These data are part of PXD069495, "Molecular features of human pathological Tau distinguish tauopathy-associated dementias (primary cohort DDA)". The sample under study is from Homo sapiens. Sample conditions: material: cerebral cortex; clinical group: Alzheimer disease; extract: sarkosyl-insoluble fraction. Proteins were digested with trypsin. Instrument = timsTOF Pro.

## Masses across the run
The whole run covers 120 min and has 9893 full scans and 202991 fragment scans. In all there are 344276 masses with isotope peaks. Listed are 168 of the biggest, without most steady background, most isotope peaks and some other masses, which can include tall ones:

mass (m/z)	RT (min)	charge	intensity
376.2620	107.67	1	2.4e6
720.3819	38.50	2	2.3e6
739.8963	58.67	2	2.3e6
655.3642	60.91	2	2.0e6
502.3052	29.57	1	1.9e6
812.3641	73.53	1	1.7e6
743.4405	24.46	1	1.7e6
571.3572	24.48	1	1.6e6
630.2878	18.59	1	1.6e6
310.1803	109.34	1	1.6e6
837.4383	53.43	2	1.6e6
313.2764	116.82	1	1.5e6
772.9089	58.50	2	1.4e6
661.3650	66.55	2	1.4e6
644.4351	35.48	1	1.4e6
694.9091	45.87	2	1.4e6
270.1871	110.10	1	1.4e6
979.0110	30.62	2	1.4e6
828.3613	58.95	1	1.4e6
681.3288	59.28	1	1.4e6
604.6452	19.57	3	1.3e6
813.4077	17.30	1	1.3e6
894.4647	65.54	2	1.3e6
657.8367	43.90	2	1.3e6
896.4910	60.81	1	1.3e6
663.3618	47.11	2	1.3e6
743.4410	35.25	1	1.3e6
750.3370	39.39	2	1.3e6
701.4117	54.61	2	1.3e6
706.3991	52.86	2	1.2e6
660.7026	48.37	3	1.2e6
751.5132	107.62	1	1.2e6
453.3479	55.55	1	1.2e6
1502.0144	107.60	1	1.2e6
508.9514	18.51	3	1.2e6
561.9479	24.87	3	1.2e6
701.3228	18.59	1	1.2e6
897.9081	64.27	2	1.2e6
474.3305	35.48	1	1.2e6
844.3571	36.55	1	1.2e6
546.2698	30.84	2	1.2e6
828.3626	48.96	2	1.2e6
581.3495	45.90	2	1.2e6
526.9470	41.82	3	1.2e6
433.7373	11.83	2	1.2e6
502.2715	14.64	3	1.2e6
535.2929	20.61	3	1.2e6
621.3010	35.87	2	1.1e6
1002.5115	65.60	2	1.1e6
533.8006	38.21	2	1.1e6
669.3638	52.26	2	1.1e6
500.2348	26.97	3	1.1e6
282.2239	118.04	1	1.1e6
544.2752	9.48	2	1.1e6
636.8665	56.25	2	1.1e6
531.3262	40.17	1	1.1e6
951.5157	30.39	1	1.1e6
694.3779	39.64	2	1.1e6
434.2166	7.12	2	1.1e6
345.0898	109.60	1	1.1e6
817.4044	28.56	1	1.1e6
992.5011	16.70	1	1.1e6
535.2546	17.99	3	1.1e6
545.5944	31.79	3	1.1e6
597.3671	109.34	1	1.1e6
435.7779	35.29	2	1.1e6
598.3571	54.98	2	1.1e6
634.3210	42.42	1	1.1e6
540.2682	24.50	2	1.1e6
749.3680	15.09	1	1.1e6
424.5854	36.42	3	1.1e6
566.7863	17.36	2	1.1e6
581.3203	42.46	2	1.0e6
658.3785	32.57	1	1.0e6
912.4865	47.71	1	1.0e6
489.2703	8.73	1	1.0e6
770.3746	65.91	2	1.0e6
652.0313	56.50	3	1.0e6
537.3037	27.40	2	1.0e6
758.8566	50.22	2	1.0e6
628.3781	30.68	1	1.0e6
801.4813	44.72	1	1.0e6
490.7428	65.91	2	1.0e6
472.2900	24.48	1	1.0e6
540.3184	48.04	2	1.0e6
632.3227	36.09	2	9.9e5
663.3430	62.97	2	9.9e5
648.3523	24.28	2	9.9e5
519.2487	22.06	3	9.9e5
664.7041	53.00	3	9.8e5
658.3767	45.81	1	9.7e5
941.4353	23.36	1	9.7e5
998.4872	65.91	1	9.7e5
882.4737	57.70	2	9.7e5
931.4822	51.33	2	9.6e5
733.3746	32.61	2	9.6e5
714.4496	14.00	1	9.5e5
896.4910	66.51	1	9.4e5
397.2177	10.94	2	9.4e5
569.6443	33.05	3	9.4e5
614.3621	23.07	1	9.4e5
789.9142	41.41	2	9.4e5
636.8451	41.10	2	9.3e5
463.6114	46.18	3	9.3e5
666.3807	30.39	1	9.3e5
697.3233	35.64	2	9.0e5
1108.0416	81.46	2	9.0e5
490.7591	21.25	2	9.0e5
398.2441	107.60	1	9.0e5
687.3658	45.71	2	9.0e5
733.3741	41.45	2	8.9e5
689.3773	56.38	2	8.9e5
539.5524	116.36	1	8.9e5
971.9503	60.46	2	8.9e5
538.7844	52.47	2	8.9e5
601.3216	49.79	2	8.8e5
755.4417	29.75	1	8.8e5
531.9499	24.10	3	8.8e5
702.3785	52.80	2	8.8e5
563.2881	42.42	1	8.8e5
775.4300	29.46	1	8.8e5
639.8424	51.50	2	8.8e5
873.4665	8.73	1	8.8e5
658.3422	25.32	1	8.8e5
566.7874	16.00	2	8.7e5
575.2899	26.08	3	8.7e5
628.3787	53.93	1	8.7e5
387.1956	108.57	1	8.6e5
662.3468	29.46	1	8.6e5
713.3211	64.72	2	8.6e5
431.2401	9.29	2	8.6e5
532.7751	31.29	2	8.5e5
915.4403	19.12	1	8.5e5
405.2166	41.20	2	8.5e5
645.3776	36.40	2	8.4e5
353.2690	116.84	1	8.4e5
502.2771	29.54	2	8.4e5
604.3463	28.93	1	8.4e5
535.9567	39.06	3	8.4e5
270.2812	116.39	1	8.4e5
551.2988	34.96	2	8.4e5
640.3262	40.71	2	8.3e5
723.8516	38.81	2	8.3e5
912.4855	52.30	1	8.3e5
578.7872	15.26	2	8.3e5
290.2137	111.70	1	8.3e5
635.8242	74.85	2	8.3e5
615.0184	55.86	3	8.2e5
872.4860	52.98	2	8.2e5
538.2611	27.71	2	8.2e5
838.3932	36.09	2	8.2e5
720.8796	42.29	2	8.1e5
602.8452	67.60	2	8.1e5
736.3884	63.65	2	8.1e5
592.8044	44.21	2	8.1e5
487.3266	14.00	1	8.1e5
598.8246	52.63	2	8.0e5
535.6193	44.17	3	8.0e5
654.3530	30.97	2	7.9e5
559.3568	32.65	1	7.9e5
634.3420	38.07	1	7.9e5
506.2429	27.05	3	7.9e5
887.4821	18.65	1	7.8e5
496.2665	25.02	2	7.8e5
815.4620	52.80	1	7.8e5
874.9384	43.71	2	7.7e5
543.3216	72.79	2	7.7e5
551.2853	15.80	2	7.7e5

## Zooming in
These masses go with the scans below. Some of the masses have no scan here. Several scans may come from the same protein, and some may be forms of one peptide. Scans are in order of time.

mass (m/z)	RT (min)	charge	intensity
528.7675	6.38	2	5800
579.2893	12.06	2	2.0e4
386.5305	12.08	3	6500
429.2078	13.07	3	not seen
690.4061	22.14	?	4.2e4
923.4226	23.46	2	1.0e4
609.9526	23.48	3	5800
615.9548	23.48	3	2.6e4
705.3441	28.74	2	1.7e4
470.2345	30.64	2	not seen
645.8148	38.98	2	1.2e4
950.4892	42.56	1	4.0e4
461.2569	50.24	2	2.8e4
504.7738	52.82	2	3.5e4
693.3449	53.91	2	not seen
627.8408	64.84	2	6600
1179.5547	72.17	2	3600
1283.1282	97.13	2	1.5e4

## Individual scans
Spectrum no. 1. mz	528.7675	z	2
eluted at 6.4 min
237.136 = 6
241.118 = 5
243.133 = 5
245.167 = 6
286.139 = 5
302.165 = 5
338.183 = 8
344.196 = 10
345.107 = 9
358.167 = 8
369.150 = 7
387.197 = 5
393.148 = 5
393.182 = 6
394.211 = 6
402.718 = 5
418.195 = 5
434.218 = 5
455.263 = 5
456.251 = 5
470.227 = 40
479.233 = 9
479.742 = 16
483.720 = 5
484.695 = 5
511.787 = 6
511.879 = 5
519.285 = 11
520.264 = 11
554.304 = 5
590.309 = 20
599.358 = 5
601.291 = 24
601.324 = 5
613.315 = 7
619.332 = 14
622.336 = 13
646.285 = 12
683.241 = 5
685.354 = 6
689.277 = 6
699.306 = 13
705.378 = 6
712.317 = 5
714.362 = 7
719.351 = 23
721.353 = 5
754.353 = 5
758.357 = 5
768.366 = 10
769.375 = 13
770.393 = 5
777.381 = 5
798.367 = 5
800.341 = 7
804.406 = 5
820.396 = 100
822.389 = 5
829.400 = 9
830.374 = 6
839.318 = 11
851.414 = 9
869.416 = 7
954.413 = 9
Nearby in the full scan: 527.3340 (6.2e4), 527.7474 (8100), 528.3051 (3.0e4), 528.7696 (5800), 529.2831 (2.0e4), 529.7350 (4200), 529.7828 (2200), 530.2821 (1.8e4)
Rank 1: VHTEWTQR, probability 98%
Peaks accounted for: {"b2": 237.14, "b3": 338.18, "y3-NH3": 387.20, "y7-H2O++": 470.23, "y7++": 479.23, "y4": 590.31, "y5": 719.35, "b6": 754.35, "y6": 820.40}

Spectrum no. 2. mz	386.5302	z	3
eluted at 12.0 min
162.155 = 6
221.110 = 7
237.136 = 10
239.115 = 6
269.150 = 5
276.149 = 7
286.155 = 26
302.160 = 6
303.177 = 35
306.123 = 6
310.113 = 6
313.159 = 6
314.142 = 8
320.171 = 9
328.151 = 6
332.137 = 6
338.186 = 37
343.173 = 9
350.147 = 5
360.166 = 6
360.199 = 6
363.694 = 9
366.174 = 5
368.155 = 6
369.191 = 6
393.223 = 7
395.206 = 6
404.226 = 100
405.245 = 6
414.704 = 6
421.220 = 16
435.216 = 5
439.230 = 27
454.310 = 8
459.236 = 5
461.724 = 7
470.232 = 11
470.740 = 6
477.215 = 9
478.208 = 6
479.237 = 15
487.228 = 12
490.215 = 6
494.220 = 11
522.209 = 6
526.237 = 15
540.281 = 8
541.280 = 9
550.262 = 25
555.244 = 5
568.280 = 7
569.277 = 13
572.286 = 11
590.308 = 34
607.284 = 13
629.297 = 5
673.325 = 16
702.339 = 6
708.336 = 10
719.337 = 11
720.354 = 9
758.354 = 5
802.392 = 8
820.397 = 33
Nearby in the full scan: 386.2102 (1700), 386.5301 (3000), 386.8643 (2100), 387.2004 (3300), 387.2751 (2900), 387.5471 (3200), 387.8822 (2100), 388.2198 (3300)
Against scan 1, this peptide measures about 101.05 Da heavier. Shared peaks include scan 1's y4, y5, y6 and y7++. Shifted by that mass: scan 1's b2 to 338.19 (b3 here), b3 to 439.23 (b4 here).
Rank 1: TVHTEWTQR, probability 99%
Peaks accounted for: {"int. VH": 237.14, "int. HT": 239.12, "y2-NH3": 286.16, "y2": 303.18, "b3-H2O": 320.17, "b3": 338.19, "int. HTE-H2O": 350.15, "int. HTE": 368.16, "y3": 404.23, "b4-H2O": 421.22, "b4": 439.23, "y7-H2O++": 470.23, "y7++": 479.24, "a5": 540.28, "b5-H2O": 550.26, "b5": 568.28, "y4-H2O": 572.29, "y4": 590.31, "y5": 719.34, "y6-H2O": 802.39, "y6": 820.40}

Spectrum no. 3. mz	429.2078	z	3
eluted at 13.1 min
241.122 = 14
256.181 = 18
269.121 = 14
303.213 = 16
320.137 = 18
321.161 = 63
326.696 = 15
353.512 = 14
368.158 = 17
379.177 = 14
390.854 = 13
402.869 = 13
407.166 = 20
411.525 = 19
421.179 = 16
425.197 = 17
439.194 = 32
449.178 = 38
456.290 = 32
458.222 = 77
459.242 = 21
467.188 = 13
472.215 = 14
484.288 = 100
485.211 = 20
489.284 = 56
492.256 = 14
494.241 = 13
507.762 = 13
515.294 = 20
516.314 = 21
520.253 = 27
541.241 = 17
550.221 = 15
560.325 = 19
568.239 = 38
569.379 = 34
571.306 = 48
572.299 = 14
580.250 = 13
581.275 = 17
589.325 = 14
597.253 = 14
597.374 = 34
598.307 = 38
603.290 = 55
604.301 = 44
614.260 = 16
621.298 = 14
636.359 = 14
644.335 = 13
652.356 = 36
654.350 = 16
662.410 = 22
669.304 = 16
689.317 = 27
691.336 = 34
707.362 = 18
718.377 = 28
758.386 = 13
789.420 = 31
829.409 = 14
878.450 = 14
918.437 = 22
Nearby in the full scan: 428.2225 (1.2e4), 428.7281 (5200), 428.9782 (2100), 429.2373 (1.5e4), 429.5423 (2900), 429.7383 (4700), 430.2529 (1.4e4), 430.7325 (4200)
Rank 1: TEHAEFLHC(pam)K, probability 99%
Peaks accounted for: {"y2": 321.16, "b3": 368.16, "b4-H2O": 421.18, "int. LHC(pam)": 425.20, "b4": 439.19, "y3": 458.22, "int. EHAE": 467.19, "b5-H2O": 550.22, "b5": 568.24, "y4": 571.31, "y5": 718.38, "y6-H2O": 829.41}

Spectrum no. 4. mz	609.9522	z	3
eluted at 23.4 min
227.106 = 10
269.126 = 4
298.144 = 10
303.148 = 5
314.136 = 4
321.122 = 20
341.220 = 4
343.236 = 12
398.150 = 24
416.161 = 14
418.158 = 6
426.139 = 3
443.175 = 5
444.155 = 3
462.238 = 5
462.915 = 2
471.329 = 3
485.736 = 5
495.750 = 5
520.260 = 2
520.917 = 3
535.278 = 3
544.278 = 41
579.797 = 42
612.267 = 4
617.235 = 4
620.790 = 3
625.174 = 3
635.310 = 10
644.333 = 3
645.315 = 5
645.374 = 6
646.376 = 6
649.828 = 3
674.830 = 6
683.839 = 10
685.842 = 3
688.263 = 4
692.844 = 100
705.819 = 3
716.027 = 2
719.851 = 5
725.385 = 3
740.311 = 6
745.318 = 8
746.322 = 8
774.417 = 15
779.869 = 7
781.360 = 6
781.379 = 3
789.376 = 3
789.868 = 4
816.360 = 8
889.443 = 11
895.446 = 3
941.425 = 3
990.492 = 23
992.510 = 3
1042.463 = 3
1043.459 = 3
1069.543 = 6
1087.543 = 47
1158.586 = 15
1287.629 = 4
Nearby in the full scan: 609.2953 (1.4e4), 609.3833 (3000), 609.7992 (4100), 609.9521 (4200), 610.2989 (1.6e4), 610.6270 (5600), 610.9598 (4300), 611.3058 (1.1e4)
Rank 1: (pyro)-EGTC(pam)PEAPTDEC(pam)KPVK, probability 70%
Peaks accounted for: {"int. C(pam)K": 303.15, "int. PTD": 314.14, "y3": 343.24, "a4": 416.16, "b4-H2O": 426.14, "int. PTDE": 443.18, "b4": 444.16, "y4": 471.33, "y8++": 495.75, "y9-H2O++": 535.28, "y9++": 544.28, "y10++": 579.80, "y11-H2O++": 635.31, "y5": 645.37, "y12-H2O++": 683.84, "y12++": 692.84, "int. PTDEC(pam)K": 745.32, "y6": 774.42, "y13++": 779.87, "y7": 889.44, "y8": 990.49, "y9-H2O": 1069.54, "y9": 1087.54, "y10": 1158.59, "y11": 1287.63}

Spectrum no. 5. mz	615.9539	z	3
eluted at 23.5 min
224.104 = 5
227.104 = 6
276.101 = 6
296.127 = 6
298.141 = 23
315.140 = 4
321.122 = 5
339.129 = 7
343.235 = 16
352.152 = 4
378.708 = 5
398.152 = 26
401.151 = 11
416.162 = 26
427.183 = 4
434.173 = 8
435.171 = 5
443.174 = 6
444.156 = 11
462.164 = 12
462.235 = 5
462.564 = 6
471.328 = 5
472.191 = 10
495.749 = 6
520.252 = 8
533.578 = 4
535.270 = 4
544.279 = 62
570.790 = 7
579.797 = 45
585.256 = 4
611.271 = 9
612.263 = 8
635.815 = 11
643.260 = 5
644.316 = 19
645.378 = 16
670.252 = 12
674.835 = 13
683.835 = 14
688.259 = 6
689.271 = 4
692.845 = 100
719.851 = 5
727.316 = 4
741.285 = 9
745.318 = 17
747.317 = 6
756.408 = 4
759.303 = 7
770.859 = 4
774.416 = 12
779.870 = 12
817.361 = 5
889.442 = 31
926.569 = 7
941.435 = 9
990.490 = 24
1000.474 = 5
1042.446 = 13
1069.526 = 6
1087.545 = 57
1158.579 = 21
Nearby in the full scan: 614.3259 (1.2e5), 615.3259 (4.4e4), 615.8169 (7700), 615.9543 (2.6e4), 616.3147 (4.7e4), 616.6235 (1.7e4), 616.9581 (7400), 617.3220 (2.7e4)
Rank 1: EGTC(pam)PEAPTDEC(pam)KPVK, probability 99%
Peaks accounted for: {"int. PE": 227.10, "int. TC(pam)": 276.10, "int. PEA": 298.14, "y3": 343.24, "y6-H2O++": 378.71, "int. C(pam)PE": 401.15, "a4": 434.17, "int. PTDE": 443.17, "b4-H2O": 444.16, "b4": 462.16, "y4": 471.33, "y8++": 495.75, "y9-H2O++": 535.27, "y9++": 544.28, "y10-H2O++": 570.79, "y10++": 579.80, "int. PEAPTD": 611.27, "y11++": 644.32, "y5": 645.38, "b6-H2O": 670.25, "y12-H2O++": 683.84, "b6": 688.26, "y12++": 692.85, "b7-H2O": 741.29, "int. PTDEC(pam)K": 745.32, "y6-H2O": 756.41, "b7": 759.30, "y13-H2O++": 770.86, "y6": 774.42, "y13++": 779.87, "y7": 889.44, "y8": 990.49, "y9-H2O": 1069.53, "y9": 1087.55, "y10": 1158.58}

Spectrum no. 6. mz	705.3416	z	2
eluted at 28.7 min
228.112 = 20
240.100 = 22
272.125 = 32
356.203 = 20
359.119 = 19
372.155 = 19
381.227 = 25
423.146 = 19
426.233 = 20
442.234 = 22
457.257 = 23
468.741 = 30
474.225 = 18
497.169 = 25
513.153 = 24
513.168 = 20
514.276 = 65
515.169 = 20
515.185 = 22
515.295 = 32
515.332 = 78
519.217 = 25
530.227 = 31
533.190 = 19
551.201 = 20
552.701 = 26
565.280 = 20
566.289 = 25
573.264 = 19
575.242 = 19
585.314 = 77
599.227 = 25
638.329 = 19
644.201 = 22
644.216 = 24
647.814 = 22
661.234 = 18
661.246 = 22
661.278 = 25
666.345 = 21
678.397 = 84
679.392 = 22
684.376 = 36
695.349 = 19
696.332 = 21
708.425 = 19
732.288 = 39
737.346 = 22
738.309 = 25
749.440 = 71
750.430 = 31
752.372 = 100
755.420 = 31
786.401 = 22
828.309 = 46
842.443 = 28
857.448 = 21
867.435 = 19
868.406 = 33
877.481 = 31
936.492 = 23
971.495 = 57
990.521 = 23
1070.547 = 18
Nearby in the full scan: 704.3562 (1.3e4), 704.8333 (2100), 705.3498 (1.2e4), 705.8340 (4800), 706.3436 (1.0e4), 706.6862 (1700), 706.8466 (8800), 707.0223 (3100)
Rank 1: SDSDQQAYLVQR, probability 60%
Peaks accounted for: {"int. DQQ": 372.16, "b5-H2O": 515.17, "y4": 515.33, "b5": 533.19, "b6-NH3": 644.22, "b6": 661.25, "y5": 678.40, "parent-H2O++": 696.33, "b7": 732.29, "y6": 749.44, "y7": 877.48}

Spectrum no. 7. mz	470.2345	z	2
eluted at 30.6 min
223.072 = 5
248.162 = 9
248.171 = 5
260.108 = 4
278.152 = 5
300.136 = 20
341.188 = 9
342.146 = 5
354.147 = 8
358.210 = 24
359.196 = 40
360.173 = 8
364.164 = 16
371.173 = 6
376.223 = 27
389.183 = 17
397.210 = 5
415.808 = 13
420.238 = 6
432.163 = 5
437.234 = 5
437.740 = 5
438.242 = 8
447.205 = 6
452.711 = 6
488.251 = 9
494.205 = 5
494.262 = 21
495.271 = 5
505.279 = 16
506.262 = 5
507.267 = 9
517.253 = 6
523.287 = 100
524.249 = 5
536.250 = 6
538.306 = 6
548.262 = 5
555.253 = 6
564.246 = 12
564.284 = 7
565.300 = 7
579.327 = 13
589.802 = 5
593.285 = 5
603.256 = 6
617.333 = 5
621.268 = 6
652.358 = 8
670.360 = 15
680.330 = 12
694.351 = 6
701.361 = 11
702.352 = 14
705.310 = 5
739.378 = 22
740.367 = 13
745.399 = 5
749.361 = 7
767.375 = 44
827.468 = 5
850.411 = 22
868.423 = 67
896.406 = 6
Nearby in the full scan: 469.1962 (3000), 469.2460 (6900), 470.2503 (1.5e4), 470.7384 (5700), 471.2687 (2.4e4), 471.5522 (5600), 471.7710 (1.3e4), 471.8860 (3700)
Rank 1: AES(-h2o)FFQTK, probability 80%; AE(-h2o)SFFQTK, probability 10%
Peaks accounted for under the best match: {"y2": 248.16, "y3-H2O": 358.21, "y3-NH3": 359.20, "int. S(-h2o)FF": 364.16, "y3": 376.22, "y4-H2O": 505.28, "y4-NH3": 506.26, "y4": 523.29, "int. FFQT": 524.25, "a5": 536.25, "b5": 564.25, "y5-H2O": 652.36, "y5": 670.36, "y6": 739.38, "y7-H2O": 850.41, "y7": 868.42}

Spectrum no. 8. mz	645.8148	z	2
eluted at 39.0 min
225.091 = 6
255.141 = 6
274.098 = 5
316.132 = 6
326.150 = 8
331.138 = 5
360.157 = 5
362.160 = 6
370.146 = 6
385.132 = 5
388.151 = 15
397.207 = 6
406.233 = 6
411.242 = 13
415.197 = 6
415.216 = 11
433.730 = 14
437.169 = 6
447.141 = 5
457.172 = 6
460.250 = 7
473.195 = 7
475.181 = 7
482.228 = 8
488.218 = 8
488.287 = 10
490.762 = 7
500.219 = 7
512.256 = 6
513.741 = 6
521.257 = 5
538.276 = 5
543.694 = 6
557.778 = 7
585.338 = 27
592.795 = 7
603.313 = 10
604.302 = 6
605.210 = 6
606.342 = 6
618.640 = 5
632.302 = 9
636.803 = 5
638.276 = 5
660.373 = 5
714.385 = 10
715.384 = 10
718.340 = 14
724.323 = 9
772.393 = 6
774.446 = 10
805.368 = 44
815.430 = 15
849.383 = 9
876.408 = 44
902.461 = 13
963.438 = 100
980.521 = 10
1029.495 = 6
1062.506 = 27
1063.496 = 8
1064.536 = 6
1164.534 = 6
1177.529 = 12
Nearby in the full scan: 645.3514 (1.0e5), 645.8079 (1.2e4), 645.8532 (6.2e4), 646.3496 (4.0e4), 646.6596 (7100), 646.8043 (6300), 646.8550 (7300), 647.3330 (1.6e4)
Rank 1: LDVSASDDEIAR, probability 99%
Peaks accounted for: {"b4-H2O": 397.21, "b4": 415.22, "y9++": 482.23, "y4": 488.29, "y5": 603.31, "parent-H2O++": 636.80, "y6": 718.34, "y7": 805.37, "y8": 876.41, "y9": 963.44, "y10": 1062.51, "y11": 1177.53}

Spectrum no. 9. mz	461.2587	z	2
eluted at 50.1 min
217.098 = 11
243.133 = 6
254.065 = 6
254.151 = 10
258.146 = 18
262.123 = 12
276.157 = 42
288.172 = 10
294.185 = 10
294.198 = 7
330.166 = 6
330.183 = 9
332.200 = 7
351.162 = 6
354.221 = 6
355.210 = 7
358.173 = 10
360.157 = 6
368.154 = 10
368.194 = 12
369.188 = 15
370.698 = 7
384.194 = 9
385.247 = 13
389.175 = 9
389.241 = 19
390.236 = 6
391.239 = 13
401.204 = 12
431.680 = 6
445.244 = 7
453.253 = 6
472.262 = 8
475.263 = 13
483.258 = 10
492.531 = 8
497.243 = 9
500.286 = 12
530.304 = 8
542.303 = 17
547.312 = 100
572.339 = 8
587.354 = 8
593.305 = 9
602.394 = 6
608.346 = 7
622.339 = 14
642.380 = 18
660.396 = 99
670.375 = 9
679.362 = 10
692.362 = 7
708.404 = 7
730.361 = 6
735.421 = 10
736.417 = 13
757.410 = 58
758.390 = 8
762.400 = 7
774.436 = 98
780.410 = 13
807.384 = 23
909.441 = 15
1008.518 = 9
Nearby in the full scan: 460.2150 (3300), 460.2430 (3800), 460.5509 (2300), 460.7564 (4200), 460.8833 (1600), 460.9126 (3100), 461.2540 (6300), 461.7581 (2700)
Rank 1: FNLSALEK, probability 99%
Peaks accounted for: {"int. LE": 243.13, "y2-H2O": 258.15, "b2": 262.12, "y2": 276.16, "int. LSAL": 385.25, "y3": 389.24, "int. SALE": 401.20, "y5": 547.31, "y6-H2O": 642.38, "y6": 660.40, "y7-NH3": 757.41, "y7": 774.44}

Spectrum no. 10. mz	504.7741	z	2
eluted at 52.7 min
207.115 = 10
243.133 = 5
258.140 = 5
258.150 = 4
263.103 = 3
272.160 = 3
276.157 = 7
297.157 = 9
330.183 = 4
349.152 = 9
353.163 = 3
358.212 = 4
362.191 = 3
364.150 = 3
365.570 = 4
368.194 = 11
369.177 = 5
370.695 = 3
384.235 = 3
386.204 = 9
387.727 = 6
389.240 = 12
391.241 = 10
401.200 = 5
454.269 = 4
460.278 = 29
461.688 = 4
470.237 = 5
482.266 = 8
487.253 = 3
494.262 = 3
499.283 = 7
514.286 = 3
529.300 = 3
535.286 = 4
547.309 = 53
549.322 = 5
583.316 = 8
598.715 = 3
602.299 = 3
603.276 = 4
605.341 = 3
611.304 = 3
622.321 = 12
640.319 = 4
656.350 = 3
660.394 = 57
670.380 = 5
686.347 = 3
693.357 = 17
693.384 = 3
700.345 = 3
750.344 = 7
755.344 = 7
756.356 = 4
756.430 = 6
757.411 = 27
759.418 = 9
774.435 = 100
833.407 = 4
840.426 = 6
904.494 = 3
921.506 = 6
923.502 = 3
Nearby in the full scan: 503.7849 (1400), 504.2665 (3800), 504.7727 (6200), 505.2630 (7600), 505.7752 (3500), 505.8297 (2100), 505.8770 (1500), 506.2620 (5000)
Relative to scan 9, this peptide measures about 87.03 Da heavier. Recurring here: that scan's y2, y3, y5, y6 and y7. Moved by the same mass: scan 9's b2 to 349.15 (b3 here).
Rank 1: SFNLSALEK, probability 99%
Peaks accounted for: {"a2": 207.12, "int. LE": 243.13, "int. LSA": 272.16, "y2": 276.16, "b3": 349.15, "int. NLSA": 386.20, "y7++": 387.73, "y3": 389.24, "y4": 460.28, "y5-H2O": 529.30, "y5": 547.31, "b6-H2O": 602.30, "b6-NH3": 603.28, "y6": 660.39, "y7-H2O": 756.43, "y7-NH3": 757.41, "y7": 774.44, "y8": 921.51}
Likely co-fragmented peptide: GIFASGSPFK (2+, m/z 505.77): y5 535.29, y6 622.32, y7 693.36, y8 840.43

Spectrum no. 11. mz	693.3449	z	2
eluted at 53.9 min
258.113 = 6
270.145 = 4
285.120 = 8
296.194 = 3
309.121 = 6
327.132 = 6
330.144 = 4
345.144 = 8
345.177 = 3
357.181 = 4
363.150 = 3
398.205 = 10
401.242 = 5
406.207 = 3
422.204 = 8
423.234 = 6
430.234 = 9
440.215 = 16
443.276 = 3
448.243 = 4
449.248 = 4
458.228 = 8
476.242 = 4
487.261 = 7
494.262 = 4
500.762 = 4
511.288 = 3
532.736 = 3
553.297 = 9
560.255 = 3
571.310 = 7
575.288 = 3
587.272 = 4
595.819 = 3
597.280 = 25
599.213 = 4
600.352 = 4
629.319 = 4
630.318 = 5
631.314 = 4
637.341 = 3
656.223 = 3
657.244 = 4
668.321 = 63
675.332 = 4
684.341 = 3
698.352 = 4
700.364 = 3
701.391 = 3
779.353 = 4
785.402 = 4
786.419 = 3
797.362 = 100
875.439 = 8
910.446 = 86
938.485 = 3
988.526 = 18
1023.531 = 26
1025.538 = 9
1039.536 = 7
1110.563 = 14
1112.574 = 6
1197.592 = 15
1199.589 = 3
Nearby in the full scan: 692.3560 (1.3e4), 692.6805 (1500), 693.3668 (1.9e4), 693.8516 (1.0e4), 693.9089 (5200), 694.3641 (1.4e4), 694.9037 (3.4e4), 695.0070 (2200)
Rank 1: STSSLLEAC(pam)TFR, probability 99%
Peaks accounted for: {"b3-H2O": 258.11, "b4-H2O": 345.14, "b4": 363.15, "int. SSLL": 401.24, "y3-NH3": 406.21, "y3": 423.23, "a5": 448.24, "b5-H2O": 458.23, "b5": 476.24, "b6-H2O": 571.31, "y4": 597.28, "y5": 668.32, "parent-H2O++": 684.34, "y6-H2O": 779.35, "y6": 797.36, "y7": 910.45, "y8": 1023.53, "y9": 1110.56, "y10": 1197.59}

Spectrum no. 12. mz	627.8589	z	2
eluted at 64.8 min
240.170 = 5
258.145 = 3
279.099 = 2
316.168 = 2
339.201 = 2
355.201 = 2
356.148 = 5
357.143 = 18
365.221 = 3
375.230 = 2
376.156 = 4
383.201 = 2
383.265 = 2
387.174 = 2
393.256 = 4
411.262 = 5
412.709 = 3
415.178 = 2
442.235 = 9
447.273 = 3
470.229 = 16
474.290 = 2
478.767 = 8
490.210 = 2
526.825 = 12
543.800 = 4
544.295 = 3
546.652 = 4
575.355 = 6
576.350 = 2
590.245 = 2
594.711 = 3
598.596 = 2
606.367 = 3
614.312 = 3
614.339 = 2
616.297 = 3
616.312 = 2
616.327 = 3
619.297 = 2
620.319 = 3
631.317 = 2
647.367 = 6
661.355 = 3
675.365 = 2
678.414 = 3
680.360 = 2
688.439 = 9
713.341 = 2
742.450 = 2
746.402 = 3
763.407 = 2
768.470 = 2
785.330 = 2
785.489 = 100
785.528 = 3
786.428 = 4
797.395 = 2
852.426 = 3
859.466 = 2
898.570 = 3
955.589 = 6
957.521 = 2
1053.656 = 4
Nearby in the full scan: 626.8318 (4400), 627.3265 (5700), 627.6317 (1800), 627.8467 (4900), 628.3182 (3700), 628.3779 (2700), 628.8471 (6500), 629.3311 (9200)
Rank 1: SDPGIPITVLSR, probability 99%
Peaks accounted for: {"b4": 357.14, "int. PGIP": 365.22, "y3": 375.23, "int. PITV": 411.26, "b5": 470.23, "y10++": 526.83, "y5": 575.36, "b7": 680.36, "y6": 688.44, "b8-H2O": 763.41, "y7-NH3": 768.47, "y7": 785.49, "y8": 898.57, "y9": 955.59}

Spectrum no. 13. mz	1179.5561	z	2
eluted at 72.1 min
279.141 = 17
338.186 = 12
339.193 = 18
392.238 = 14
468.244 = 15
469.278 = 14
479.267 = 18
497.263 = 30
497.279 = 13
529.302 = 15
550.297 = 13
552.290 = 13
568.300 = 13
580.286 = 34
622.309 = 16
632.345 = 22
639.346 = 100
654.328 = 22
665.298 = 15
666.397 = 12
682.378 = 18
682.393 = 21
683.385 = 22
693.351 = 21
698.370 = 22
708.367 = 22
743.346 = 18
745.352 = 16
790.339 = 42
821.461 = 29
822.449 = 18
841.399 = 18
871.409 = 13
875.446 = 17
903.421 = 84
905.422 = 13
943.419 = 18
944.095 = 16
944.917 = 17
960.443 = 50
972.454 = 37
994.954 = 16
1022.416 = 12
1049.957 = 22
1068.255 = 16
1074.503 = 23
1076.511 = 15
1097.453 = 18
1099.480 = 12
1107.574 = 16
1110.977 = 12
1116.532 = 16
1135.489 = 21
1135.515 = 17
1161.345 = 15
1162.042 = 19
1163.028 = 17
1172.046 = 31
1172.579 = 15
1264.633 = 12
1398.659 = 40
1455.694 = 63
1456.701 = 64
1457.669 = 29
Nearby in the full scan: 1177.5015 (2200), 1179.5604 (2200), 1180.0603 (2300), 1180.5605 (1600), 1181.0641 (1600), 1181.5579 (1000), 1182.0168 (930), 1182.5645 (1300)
Rank 1: QPALSAAC(triox)LGPEVTTQYGGQYR, probability 85%
Peaks accounted for: {"b3-H2O": 279.14, "y2": 338.19, "a5": 469.28, "b5-H2O": 479.27, "b5": 497.28, "b6-H2O": 550.30, "b6": 568.30, "y5": 580.29, "b7-NH3": 622.31, "b7": 639.35, "y6": 743.35, "b8": 790.34, "y7": 871.41, "b9": 903.42, "b10-NH3": 943.42, "b10": 960.44, "y8": 972.45, "y10": 1172.58, "y12": 1398.66, "y13": 1455.69, "y13 13C": 1456.70}

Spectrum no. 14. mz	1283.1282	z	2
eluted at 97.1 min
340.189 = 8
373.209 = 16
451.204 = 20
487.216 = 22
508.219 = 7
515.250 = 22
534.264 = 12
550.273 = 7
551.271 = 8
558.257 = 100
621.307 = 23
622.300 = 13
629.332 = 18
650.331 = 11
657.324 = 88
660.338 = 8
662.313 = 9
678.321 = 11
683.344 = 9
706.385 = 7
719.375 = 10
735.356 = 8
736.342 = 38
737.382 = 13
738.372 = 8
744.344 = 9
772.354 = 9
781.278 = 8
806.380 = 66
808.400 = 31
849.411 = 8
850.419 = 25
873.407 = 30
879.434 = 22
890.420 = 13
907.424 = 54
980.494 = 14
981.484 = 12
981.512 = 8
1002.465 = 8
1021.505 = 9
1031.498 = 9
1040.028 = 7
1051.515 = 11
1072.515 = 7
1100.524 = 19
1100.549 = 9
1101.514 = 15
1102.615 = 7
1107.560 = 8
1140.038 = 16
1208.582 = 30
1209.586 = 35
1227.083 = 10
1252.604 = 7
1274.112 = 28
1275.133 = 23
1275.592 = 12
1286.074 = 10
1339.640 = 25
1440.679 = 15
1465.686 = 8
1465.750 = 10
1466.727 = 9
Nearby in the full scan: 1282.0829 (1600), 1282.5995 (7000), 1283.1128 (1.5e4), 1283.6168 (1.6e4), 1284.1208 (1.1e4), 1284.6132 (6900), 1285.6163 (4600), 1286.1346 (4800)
Rank 1: (pyro)-QDLFAVDTQVGTVTSLTAGGSGGSWK, probability 99%
Peaks accounted for: {"int. SLTA": 373.21, "b4": 487.22, "y5": 534.26, "b5": 558.26, "y6": 621.31, "a6": 629.33, "b6": 657.32, "y7": 678.32, "y8": 735.36, "b7": 772.35, "y9": 806.38, "b8": 873.41, "y10": 907.42, "y22-NH3++": 1031.50, "y22++": 1040.03, "b10": 1100.52, "y12": 1107.56, "y13": 1208.58, "y13 13C": 1209.59, "parent-H2O++": 1274.11, "b13-H2O": 1339.64, "b14-H2O": 1440.68, "y16": 1465.75}

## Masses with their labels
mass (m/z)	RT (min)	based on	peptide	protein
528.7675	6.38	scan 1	VHTEWTQR	APEH
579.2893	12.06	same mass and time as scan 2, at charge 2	TVHTEWTQR	APEH
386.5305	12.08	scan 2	TVHTEWTQR	APEH
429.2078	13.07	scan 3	TEHAEFLHC(pam)K	DNM2
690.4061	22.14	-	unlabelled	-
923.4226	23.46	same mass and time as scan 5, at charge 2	EGTC(pam)PEAPTDEC(pam)KPVK	TF
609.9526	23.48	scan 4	(pyro)-EGTC(pam)PEAPTDEC(pam)KPVK (uncertain)	TF, if the peptide is right
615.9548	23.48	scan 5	EGTC(pam)PEAPTDEC(pam)KPVK	TF
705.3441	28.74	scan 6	SDSDQQAYLVQR (uncertain)	OPTN, if the peptide is right
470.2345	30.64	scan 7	AES(-h2o)FFQTK (site uncertain)	APEH
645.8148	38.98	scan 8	LDVSASDDEIAR	APEH
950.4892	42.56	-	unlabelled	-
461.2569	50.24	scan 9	FNLSALEK	APEH
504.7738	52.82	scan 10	SFNLSALEK	APEH
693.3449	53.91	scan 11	STSSLLEAC(pam)TFR	TF
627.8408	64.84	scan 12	SDPGIPITVLSR	JAK1
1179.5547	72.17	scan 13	QPALSAAC(triox)LGPEVTTQYGGQYR	APEH
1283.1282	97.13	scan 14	(pyro)-QDLFAVDTQVGTVTSLTAGGSGGSWK	APEH

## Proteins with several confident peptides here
- Scans 1, 2, 7, 8, 9, 10, 13 and 14: 8 peptides of Acylamino-acid-releasing enzyme (APEH, P13798). These scans cover residues 23-53, 132-140, 173-180, 182-193 and 386-411 of its 732 residues.
- Scans 5 and 11: 2 peptides of Serotransferrin (TF, P02787). These scans cover residues 347-362 and 685-696 of its 698 residues. Scan 4 may belong here too.